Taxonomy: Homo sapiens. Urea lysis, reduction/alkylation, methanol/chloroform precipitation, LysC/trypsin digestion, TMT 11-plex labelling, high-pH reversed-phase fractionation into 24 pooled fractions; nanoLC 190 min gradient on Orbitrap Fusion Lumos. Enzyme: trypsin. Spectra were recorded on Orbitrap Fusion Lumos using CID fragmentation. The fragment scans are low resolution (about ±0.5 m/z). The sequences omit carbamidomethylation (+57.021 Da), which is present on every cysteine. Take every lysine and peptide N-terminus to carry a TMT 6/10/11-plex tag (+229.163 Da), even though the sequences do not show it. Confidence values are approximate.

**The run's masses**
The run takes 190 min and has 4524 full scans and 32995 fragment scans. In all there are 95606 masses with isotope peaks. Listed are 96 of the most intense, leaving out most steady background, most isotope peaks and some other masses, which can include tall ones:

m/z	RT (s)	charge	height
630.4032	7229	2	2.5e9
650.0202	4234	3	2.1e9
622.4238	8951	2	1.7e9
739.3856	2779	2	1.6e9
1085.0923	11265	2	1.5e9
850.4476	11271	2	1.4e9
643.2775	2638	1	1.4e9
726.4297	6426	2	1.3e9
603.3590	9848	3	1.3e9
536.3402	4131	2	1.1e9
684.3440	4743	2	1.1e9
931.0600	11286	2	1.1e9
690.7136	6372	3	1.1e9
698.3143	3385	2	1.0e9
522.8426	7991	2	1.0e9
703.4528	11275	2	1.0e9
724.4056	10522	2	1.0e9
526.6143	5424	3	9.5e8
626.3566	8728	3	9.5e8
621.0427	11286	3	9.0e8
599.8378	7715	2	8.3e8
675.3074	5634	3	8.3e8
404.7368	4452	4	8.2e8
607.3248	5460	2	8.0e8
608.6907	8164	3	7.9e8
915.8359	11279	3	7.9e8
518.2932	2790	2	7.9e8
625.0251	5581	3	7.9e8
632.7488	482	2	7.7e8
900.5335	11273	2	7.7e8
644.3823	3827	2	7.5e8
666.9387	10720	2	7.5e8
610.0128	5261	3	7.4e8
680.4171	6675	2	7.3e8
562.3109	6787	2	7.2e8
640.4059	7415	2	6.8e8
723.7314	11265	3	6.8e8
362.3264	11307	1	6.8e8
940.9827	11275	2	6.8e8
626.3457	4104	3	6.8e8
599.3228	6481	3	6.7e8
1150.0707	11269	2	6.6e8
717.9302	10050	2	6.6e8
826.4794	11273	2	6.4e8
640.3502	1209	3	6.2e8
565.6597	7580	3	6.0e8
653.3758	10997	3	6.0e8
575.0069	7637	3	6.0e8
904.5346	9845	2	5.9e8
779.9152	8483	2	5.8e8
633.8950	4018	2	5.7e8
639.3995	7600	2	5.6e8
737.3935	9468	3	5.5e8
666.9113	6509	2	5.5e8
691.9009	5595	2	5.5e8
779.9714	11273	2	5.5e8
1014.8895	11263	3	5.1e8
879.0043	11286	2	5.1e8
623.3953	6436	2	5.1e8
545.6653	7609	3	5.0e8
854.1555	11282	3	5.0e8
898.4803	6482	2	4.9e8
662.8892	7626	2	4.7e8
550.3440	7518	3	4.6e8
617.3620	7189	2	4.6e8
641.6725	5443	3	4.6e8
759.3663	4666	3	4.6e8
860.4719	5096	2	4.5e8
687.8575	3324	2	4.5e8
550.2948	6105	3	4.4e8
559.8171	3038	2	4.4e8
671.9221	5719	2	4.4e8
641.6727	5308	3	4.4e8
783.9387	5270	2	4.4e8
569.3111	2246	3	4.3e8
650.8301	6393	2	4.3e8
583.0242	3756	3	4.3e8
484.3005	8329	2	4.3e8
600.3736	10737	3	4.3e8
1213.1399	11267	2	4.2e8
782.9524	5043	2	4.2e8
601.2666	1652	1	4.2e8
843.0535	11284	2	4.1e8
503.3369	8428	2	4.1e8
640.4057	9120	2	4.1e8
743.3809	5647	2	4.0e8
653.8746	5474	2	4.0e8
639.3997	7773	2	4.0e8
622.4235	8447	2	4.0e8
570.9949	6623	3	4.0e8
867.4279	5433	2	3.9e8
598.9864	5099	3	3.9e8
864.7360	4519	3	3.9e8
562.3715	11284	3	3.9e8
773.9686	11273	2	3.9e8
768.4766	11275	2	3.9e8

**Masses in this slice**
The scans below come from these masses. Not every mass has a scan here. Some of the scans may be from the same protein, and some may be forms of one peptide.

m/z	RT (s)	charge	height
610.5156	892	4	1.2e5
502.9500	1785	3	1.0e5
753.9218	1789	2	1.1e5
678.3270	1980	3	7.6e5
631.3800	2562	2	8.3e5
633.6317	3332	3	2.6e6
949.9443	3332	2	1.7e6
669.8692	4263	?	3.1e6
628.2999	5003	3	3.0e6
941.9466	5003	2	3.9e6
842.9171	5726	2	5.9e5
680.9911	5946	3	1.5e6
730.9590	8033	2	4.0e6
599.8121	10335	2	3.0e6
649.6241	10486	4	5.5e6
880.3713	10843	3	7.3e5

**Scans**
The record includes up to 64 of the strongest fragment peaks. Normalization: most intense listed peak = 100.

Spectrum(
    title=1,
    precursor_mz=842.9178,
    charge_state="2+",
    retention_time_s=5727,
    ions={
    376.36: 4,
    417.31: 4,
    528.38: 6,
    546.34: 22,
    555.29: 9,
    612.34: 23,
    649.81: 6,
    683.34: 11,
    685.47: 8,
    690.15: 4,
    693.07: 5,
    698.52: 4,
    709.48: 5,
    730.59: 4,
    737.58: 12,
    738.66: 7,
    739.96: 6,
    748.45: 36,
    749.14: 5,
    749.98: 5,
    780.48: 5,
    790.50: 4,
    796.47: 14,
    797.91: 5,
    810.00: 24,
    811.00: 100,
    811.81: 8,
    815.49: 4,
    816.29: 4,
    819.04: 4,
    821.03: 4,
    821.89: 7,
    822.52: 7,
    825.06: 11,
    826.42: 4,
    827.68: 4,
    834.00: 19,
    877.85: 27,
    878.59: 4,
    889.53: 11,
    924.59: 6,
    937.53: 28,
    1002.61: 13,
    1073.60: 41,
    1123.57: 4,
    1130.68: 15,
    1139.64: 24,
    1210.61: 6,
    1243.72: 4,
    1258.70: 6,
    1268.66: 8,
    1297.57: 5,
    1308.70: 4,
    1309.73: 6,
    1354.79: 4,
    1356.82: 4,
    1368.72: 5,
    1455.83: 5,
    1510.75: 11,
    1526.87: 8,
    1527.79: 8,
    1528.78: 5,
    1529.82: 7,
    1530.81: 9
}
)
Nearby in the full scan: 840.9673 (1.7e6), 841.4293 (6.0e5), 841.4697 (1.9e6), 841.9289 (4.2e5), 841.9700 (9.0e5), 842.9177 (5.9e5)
Ion assignments: y(6) at 748.45, b(7) at 937.53, b(9) at 1139.64, y(4) at 546.34, precursor-H2O++ at 834.00, b(12) at 1510.75, b(10) at 1268.66, b(6) at 822.52, y(4)-H2O at 528.38, y(10) at 1210.61, b(5) at 709.48, y(12) at 1368.72, y(11) at 1297.57, y(9) at 1123.57, y(3) at 417.31
Likeliest peptide: SASSFLDSDELER, confident
Protein: RNA-binding protein 39 (RBM39, Q14498)

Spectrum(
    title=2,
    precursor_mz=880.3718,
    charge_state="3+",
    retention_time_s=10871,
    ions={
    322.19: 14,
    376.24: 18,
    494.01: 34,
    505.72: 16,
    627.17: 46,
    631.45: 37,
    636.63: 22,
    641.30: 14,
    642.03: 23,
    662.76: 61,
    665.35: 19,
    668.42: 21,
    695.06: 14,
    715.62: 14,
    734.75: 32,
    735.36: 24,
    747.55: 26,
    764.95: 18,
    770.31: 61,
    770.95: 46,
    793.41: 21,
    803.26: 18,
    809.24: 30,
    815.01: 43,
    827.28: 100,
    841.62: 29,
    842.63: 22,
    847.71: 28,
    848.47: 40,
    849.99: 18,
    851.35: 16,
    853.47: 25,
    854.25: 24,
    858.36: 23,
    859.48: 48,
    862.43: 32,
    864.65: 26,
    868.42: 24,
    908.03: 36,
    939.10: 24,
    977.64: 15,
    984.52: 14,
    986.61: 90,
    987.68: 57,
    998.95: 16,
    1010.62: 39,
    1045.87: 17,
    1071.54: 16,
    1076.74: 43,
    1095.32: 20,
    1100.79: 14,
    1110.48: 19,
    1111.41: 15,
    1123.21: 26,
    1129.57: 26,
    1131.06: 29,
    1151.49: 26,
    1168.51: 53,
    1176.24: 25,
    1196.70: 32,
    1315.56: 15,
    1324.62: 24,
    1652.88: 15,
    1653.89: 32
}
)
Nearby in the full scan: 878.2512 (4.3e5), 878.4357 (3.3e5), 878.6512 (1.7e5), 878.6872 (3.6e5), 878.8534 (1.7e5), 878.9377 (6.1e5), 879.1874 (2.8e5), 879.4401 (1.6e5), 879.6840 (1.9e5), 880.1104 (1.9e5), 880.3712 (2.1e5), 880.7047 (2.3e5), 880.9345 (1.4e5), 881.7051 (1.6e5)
Ion assignments: y(10) at 1168.51, b(6) at 1010.62, b(14)++ at 908.03, b(7) at 1196.70, y(19)-H2O++ at 1123.21, b(5)-NH3 or y(7)-H2O at 864.65, a(5) at 853.47, b(9) at 1324.62, b(3) at 636.63, y(5) at 665.35, b(11)++ at 764.95, y(11) at 1315.56, y(2) at 322.19
Likeliest peptide: M[+15.9949]CVNMEWGAFGDNGCLDDFR, tentative; alternatively MCVNM[+15.9949]EWGAFGDNGCLDDFR, tentative
Protein: Hexokinase-2 (HK2, P52789)

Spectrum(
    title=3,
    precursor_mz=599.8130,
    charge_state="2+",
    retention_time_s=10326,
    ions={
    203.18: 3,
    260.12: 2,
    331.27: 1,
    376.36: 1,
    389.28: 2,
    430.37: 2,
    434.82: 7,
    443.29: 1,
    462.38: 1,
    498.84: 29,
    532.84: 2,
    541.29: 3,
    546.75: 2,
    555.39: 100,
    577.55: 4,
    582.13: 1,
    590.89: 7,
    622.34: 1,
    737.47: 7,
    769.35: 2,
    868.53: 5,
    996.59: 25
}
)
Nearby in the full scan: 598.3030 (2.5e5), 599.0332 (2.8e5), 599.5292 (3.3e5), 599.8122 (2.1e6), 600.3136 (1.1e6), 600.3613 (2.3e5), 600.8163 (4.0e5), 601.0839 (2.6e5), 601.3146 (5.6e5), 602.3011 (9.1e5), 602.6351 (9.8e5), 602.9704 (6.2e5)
Ion assignments: b(6)++ at 498.84, b(6) at 996.59, precursor-H2O++ at 590.89, b(4) at 737.47, b(3) at 577.55, y(2) at 203.18, b(2) at 430.37
Likeliest peptide: TVFCMQLA, confident
Protein: RNA-binding protein 39 (RBM39, Q14498) (or a close relative)

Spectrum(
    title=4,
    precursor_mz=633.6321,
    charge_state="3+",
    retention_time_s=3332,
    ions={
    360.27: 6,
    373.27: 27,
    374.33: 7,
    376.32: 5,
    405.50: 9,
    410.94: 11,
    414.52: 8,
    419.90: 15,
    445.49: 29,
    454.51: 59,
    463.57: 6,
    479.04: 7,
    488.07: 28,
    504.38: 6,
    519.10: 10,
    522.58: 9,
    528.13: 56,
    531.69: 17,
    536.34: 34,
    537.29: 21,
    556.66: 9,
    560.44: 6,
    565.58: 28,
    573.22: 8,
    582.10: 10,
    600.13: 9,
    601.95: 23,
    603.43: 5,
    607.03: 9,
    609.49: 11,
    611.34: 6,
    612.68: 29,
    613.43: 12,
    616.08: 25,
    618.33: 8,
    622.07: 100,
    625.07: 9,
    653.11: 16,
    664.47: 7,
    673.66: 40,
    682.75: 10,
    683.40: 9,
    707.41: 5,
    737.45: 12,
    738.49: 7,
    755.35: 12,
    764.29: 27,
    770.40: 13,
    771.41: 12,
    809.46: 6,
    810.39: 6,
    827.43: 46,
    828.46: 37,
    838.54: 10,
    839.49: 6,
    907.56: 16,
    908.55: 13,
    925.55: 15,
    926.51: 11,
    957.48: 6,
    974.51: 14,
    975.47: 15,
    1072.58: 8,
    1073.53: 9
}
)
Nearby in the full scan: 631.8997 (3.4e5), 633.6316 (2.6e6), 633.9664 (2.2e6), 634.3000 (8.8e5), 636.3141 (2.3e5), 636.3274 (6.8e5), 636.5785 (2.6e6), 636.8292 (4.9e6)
Ion assignments: b(7)-H2O++ at 528.13, y(7) at 827.43, b(10)-H2O++ at 673.66, y(4) at 536.34, y(8)++ at 488.07, b(8)++ at 565.58, y(3) at 373.27, b(6) at 925.55, y(8) at 974.51, y(6) at 770.40, b(4) at 737.45, y(10)++ at 582.10, b(5) at 838.54, y(5) at 683.40, y(7)++ at 414.52, b(7) at 1072.58, b(4) iso1 at 738.49, y(3) iso1 at 374.33, b(5) iso1 at 839.49, b(2)-H2O at 504.38, y(7)-H2O at 809.46, y(8)-NH3 at 957.48
Likeliest peptide: YESQTSFGSM[+15.9949]YPTR, confident
Protein: CXXC-type zinc finger protein 1 (CXXC1, Q9P0U4)

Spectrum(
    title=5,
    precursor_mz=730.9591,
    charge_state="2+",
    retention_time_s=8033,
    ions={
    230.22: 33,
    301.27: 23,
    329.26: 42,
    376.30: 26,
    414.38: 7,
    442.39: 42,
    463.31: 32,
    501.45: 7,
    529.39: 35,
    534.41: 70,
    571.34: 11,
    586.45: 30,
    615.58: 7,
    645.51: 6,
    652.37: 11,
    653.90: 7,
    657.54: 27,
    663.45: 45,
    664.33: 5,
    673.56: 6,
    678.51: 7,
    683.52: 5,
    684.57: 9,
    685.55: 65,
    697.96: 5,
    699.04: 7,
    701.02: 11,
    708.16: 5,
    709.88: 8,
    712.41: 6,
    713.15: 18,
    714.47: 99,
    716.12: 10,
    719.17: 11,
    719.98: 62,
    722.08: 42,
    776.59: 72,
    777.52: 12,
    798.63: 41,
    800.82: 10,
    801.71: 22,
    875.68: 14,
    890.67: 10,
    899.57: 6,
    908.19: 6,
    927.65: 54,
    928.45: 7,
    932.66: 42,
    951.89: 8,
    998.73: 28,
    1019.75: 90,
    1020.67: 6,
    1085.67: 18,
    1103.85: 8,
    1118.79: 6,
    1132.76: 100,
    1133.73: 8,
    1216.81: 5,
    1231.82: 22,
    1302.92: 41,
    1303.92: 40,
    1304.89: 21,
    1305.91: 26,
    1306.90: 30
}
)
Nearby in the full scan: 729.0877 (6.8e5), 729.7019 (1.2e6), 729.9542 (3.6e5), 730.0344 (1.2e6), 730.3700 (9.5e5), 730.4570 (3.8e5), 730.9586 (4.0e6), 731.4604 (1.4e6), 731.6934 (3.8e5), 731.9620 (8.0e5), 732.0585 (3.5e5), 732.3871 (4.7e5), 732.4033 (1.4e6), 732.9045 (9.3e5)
Ion assignments: y(9) at 1132.76, y(8) at 1019.75, y(5) at 776.59, y(3) at 534.41, b(5) at 685.55, b(7) at 927.65, y(4) at 663.45, y(7) at 932.66, b(1) at 329.26, b(2) at 442.39, precursor-H2O++ at 722.08, b(6) at 798.63, b(3) at 529.39, y(2) at 463.31, b(4) at 586.45, b(8) at 998.73, a(5) at 657.54, y(1) at 376.30, a(1) at 301.27, b(9) at 1085.67, y(6) at 875.68, y(5) iso1 at 777.52, y(9) iso1 at 1133.73, a(2) at 414.38, a(3) at 501.45, y(4)-H2O at 645.51, y(8) iso1 at 1020.67, a(7) at 899.57, y(4) iso1 at 664.33
Likeliest peptide: VLSGVLEASK, confident
Protein: Coiled-coil domain-containing protein 88B (CCDC88B, A6NC98)

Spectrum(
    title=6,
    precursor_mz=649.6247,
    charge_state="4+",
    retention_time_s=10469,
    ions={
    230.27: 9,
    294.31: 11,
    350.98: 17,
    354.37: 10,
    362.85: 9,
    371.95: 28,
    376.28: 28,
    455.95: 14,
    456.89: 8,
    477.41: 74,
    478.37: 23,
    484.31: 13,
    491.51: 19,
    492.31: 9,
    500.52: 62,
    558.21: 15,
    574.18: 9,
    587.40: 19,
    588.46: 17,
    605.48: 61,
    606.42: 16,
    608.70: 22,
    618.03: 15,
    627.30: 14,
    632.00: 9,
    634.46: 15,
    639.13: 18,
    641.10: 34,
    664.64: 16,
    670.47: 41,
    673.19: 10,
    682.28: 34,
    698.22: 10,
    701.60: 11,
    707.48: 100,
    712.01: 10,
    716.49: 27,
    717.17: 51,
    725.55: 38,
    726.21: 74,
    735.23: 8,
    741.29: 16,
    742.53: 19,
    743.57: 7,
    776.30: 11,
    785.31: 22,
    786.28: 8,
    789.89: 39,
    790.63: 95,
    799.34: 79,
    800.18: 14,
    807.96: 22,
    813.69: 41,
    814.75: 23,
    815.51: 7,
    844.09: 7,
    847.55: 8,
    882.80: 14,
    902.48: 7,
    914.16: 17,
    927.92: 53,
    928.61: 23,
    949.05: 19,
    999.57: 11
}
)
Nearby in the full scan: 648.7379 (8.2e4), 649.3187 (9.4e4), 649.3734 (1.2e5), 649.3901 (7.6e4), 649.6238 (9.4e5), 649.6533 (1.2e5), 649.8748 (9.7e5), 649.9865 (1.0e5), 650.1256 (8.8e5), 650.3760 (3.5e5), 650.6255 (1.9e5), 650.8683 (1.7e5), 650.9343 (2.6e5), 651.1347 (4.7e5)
Ion assignments: b(14)+++ at 707.48, b(10)++ at 799.34, y(2) at 477.41, y(6)++ at 500.52, y(3) at 605.48, b(12)++ at 927.92, y(15)+++ at 670.47, b(9)++ at 725.55, b(8)++ at 682.28, y(1) at 376.28, y(4)++ at 371.95, y(2) iso1 at 478.37, b(7)++ or y(8)-H2O++ at 608.70, y(4) at 742.53, b(1) or y(3)-H2O at 587.40, b(2)++ at 350.98, y(3) iso1 at 606.42, b(6)++ at 558.21, b(4)++ at 455.95, y(6) at 999.57, b(8)-H2O++ at 673.19, b(11)++ at 847.55, y(5) at 902.48, y(4) iso1 at 743.57
Likeliest peptide: KLPLGFTFSFPCHQTK, confident
Protein: Hexokinase-2 (HK2, P52789)

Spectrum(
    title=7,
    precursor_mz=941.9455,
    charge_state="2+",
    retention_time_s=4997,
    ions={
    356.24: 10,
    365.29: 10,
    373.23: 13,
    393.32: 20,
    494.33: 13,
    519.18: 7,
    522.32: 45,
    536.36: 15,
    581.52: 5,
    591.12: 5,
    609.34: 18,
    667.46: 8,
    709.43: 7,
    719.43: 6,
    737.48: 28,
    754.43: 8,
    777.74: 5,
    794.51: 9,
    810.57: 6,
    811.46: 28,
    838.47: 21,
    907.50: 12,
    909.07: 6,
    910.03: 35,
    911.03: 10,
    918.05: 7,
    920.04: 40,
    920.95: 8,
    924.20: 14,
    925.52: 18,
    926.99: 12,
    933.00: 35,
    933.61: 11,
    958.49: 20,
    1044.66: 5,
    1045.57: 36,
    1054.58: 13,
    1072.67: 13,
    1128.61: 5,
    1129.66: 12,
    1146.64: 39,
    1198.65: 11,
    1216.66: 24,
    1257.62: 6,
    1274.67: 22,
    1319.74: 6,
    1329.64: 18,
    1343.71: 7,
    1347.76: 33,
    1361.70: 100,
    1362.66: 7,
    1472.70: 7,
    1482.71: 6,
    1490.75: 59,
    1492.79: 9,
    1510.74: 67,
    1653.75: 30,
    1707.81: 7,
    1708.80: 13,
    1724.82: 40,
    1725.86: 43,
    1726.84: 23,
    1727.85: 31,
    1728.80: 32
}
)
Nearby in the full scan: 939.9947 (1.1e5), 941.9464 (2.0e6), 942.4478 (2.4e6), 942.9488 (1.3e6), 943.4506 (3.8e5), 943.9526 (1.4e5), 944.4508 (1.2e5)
Against scan 4, the neutral mass is about 16.00 Da lighter. Shared peaks include that scan's b(4), b(5), b(6), b(7), y(3) and y(4). Moved by the same mass: that scan's y(5) to 667.46, y(6) to 754.43, y(7) to 811.46, y(8) to 958.49.
Ion assignments: y(12) at 1361.70, b(11) at 1510.74, y(13) at 1490.75, b(2) at 522.32, y(10) at 1146.64, y(9) at 1045.57, precursor-H2O++ at 933.00, b(10) at 1347.76, b(4) at 737.48, y(7) at 811.46, b(9) at 1216.66, y(11) at 1274.67, b(5) at 838.47, b(1) at 393.32, y(8) at 958.49, b(3) at 609.34, b(6) at 925.52, b(10)-H2O at 1329.64, y(4) at 536.36, b(7)-H2O at 1054.58, a(2) at 494.33, b(13) at 1708.80, b(7) at 1072.67, y(3) at 373.23, b(6)-H2O at 907.50, b(8) at 1129.66, b(9)-H2O at 1198.65, y(3)-NH3 at 356.24, a(1) at 365.29, y(7)-NH3 at 794.51, b(11)-H2O at 1492.79, y(5) at 667.46, y(6) at 754.43, y(12) iso1 at 1362.66, a(4) at 709.43, y(13)-H2O at 1472.70, y(12)-H2O at 1343.71, a(10) at 1319.74, b(4)-H2O at 719.43, a(11) at 1482.71, y(11)-NH3 at 1257.62, a(5) at 810.57, a(3) at 581.52, y(10)-H2O at 1128.61, a(7) at 1044.66
Likeliest peptide: YESQTSFGSMYPTR, confident
Protein: CXXC-type zinc finger protein 1 (CXXC1, Q9P0U4)

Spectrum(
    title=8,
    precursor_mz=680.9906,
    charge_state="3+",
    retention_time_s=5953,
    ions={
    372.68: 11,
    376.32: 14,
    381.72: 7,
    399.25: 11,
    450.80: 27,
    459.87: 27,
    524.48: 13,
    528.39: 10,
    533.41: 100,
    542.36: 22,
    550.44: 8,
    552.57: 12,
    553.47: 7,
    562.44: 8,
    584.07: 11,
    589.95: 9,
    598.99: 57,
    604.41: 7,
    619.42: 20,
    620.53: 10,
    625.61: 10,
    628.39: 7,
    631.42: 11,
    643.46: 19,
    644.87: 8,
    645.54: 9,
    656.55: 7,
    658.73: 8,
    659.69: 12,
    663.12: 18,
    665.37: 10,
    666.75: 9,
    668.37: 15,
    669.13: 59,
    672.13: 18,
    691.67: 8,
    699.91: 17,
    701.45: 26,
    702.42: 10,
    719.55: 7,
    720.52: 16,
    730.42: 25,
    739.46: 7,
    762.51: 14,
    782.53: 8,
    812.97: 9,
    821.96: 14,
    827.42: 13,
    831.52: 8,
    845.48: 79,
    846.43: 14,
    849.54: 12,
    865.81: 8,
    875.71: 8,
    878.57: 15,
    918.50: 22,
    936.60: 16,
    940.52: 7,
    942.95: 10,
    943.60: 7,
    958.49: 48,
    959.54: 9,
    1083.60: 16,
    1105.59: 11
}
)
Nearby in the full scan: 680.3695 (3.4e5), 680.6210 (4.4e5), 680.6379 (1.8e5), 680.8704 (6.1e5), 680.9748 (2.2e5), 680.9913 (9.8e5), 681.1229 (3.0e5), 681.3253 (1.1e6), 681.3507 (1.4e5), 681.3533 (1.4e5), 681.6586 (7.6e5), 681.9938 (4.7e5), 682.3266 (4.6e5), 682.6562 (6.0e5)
Ion assignments: b(9)-H2O++ at 533.41, y(7) at 845.48, b(10)++ at 598.99, y(8) at 958.49, b(8)-H2O++ at 459.87, y(6) at 730.42, b(8)-H2O at 918.50, b(9)++ at 542.36, y(5) at 643.46, b(12)++ at 699.91, b(8) at 936.60, b(9) at 1083.60, b(15)++ at 878.57, b(14)++ at 821.96, b(6) at 762.51, y(7) iso1 at 846.43, y(7)-H2O at 827.42, b(7) at 849.54, y(3) at 399.25, y(9) at 1105.59, y(4) at 528.39, b(10)-H2O++ at 589.95, y(8) iso1 at 959.54, b(14)-H2O++ at 812.97, b(7)-H2O at 831.52, y(8)-H2O at 940.52, b(11)++ at 656.55, y(13)++ at 719.55, b(4) at 604.41
Likeliest peptide: TDASSASSFLDSDELE[-18.0106]R, leaning
Protein: RNA-binding protein 39 (RBM39, Q14498), if the peptide is right

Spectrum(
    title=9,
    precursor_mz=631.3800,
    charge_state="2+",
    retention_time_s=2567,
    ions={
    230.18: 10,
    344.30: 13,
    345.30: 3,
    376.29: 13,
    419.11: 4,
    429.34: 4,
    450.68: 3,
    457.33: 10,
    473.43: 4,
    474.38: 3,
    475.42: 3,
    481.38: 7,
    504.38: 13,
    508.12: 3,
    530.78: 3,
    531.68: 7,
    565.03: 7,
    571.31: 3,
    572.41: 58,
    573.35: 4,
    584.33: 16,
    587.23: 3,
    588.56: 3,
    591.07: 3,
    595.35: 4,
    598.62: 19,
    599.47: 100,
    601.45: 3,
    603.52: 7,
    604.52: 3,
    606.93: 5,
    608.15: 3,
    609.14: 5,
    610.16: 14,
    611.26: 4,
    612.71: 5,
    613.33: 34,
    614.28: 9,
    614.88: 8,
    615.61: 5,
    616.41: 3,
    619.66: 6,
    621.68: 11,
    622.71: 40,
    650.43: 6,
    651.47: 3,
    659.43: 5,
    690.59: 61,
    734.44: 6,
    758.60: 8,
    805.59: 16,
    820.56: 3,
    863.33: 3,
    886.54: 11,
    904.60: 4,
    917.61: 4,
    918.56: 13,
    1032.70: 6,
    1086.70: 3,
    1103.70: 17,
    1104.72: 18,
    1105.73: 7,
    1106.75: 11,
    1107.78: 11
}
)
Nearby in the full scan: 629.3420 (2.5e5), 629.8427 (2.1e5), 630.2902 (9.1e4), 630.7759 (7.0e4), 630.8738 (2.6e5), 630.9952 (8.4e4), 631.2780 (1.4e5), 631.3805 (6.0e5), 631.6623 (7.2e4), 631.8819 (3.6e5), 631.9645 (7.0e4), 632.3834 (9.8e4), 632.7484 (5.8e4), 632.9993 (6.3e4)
Ion assignments: y(4) at 690.59, b(3) at 572.41, precursor-H2O++ at 622.71, y(5) at 805.59, y(1) at 376.29, b(1) at 344.30, y(6) at 918.56, y(2) at 504.38, b(6) at 886.54, b(2) at 457.33, b(5) at 758.60, y(3) at 603.52, b(4) at 659.43, b(3) iso1 at 573.35, a(2) at 429.34, y(3) iso1 at 604.52
Likeliest peptide: NLDSVQK, confident
Protein: Elongin-A (ELOA, Q14241)

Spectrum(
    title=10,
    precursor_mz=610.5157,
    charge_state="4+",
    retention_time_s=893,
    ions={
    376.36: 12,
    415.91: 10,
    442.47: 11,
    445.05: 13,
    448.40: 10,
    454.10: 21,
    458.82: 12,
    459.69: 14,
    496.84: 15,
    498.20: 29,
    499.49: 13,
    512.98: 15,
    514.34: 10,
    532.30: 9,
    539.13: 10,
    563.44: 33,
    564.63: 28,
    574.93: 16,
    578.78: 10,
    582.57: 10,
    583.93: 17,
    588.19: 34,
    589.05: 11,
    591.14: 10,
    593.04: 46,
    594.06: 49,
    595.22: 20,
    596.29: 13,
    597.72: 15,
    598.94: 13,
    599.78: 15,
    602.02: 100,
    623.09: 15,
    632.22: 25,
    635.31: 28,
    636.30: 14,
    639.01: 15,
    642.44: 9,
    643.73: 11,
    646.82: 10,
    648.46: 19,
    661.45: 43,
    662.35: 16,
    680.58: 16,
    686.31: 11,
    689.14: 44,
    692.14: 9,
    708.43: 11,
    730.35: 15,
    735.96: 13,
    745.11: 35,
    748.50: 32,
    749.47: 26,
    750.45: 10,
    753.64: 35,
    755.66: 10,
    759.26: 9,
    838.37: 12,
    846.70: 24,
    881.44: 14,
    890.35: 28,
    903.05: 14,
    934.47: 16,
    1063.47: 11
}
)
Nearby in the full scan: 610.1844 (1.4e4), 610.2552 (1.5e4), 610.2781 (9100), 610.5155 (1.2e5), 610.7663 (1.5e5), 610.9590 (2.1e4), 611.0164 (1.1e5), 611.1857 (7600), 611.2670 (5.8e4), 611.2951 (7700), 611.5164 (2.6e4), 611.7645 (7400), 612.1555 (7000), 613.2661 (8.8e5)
Ion assignments: y(13)+++ at 594.06, y(10)++ at 689.14, b(4) at 661.45, y(11)++ at 753.64, y(8)++ at 563.44, b(5) at 748.50, y(3) at 498.20, y(4) at 635.31, y(12)++ at 846.70, b(4) iso1 at 662.35, b(6) at 934.47, b(5)-H2O at 730.35, y(4) iso1 at 636.30, b(13)++ at 903.05, b(10)++ at 708.43, b(7) at 1063.47, b(3)-H2O at 514.34, b(3) at 532.30
Likeliest peptide: QSSESWENHTTCQHCYR, confident
Protein: Zinc finger protein 280D (ZNF280D, Q6N043)

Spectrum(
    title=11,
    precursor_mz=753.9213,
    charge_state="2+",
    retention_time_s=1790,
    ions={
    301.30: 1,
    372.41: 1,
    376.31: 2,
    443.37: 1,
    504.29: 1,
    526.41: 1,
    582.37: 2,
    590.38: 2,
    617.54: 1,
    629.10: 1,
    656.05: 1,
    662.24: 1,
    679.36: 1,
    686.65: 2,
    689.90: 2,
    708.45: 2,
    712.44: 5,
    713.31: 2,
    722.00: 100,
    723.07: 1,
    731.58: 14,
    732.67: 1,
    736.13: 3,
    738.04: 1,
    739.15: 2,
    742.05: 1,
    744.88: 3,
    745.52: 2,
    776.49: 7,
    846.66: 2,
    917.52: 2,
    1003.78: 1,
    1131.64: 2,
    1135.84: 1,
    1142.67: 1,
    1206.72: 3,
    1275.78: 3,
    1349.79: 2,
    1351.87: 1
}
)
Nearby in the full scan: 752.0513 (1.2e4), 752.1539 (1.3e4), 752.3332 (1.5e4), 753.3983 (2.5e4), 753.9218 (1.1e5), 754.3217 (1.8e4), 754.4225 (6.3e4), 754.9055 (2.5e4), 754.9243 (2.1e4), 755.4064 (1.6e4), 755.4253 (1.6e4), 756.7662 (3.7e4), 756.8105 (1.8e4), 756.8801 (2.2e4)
Ion assignments: y(4) at 731.58, b(6) at 776.49, y(9) at 1206.72, precursor-H2O++ at 744.88, y(1) at 376.31, b(9) at 1131.64, y(4) iso1 at 732.67, y(3) at 617.54
Likeliest peptide: AAAM[+15.9949]AN[+0.9840]NLQK, confident
Protein: RNA-binding protein 39 (RBM39, Q14498)

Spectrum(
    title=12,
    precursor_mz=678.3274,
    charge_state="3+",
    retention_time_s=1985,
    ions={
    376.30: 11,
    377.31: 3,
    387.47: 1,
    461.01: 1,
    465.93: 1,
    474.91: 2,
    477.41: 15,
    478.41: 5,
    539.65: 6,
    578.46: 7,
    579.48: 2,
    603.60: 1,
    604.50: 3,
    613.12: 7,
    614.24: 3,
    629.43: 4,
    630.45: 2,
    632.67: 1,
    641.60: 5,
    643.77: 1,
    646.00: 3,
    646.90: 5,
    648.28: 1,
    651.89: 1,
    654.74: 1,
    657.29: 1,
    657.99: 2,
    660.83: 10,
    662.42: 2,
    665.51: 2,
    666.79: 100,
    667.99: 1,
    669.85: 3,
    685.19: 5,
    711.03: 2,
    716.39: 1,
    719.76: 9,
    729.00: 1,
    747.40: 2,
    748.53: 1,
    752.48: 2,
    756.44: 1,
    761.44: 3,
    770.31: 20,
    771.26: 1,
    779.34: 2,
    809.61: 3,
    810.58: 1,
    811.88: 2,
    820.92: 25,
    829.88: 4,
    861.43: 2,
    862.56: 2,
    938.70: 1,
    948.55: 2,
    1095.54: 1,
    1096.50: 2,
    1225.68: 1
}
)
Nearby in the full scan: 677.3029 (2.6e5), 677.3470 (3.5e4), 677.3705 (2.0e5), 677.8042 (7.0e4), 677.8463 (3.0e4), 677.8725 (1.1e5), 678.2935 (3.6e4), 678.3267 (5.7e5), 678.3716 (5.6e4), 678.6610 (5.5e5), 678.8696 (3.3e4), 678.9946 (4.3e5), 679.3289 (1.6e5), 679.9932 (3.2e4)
Ion assignments: b(13)-H2O++ or b(13)-NH3++ at 770.31, y(2) at 477.41, y(1) at 376.30, b(12)-H2O++ or b(12)-NH3++ at 719.76, y(3) at 578.46, b(9)++ at 613.12, b(10)++ at 641.60, y(2) iso1 at 478.41, y(1) iso1 at 377.31, y(6) at 809.61, y(3) iso1 at 579.48, b(5) at 747.40, y(4) at 665.51, b(7) at 948.55, b(7)++ at 474.91, y(6) iso1 at 810.58, b(5) iso1 at 748.53
Likeliest peptide: N[+0.9840]GCNANSFEGSSTTK, leaning; alternatively NGCN[+0.9840]ANSFEGSSTTK, doubtful
Protein: Zinc finger protein 280D (ZNF280D, Q6N043)

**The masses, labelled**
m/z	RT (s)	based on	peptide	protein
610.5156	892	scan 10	QSSESWENHTTCQHCYR	ZNF280D
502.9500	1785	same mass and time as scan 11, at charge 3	AAAM[+15.9949]AN[+0.9840]NLQK	RBM39
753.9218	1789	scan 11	AAAM[+15.9949]AN[+0.9840]NLQK	RBM39
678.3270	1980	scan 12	N[+0.9840]GCNANSFEGSSTTK (site uncertain)	ZNF280D
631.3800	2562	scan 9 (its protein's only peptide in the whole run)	NLDSVQK	ELOA (rests on one peptide)
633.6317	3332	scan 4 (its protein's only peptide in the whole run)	YESQTSFGSM[+15.9949]YPTR	CXXC1 (rests on one peptide)
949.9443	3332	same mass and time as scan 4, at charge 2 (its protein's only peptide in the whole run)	YESQTSFGSM[+15.9949]YPTR	CXXC1 (rests on one peptide)
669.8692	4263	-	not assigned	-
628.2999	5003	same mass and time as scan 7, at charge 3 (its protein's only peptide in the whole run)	YESQTSFGSMYPTR	CXXC1 (rests on one peptide)
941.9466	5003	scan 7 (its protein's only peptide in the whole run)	YESQTSFGSMYPTR	CXXC1 (rests on one peptide)
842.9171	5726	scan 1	SASSFLDSDELER	RBM39
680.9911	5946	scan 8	TDASSASSFLDSDELE[-18.0106]R (uncertain)	RBM39, if the peptide is right
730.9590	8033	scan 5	VLSGVLEASK	CCDC88B
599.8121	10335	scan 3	TVFCMQLA	RBM39 (or a close relative)
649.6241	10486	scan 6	KLPLGFTFSFPCHQTK	HK2
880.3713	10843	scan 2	M[+15.9949]CVNMEWGAFGDNGCLDDFR (site uncertain)	HK2

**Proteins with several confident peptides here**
- Scans 1, 3 and 11: 3 peptides of RNA-binding protein 39 (RBM39, Q14498). These scans cover residues 154-161, 235-244 and 334-346 of its 530 residues. 1 of the peptides could also come from a close relative. Scan 8 may belong here too.
- Scans 2 and 6: 2 peptides of Hexokinase-2 (HK2, P52789). These scans cover residues 147-162 and 703-722 of its 917 residues.
- Scans 10 and 12: 2 peptides of Zinc finger protein 280D (ZNF280D, Q6N043). These scans cover residues 349-365 and 784-798 of its 979 residues.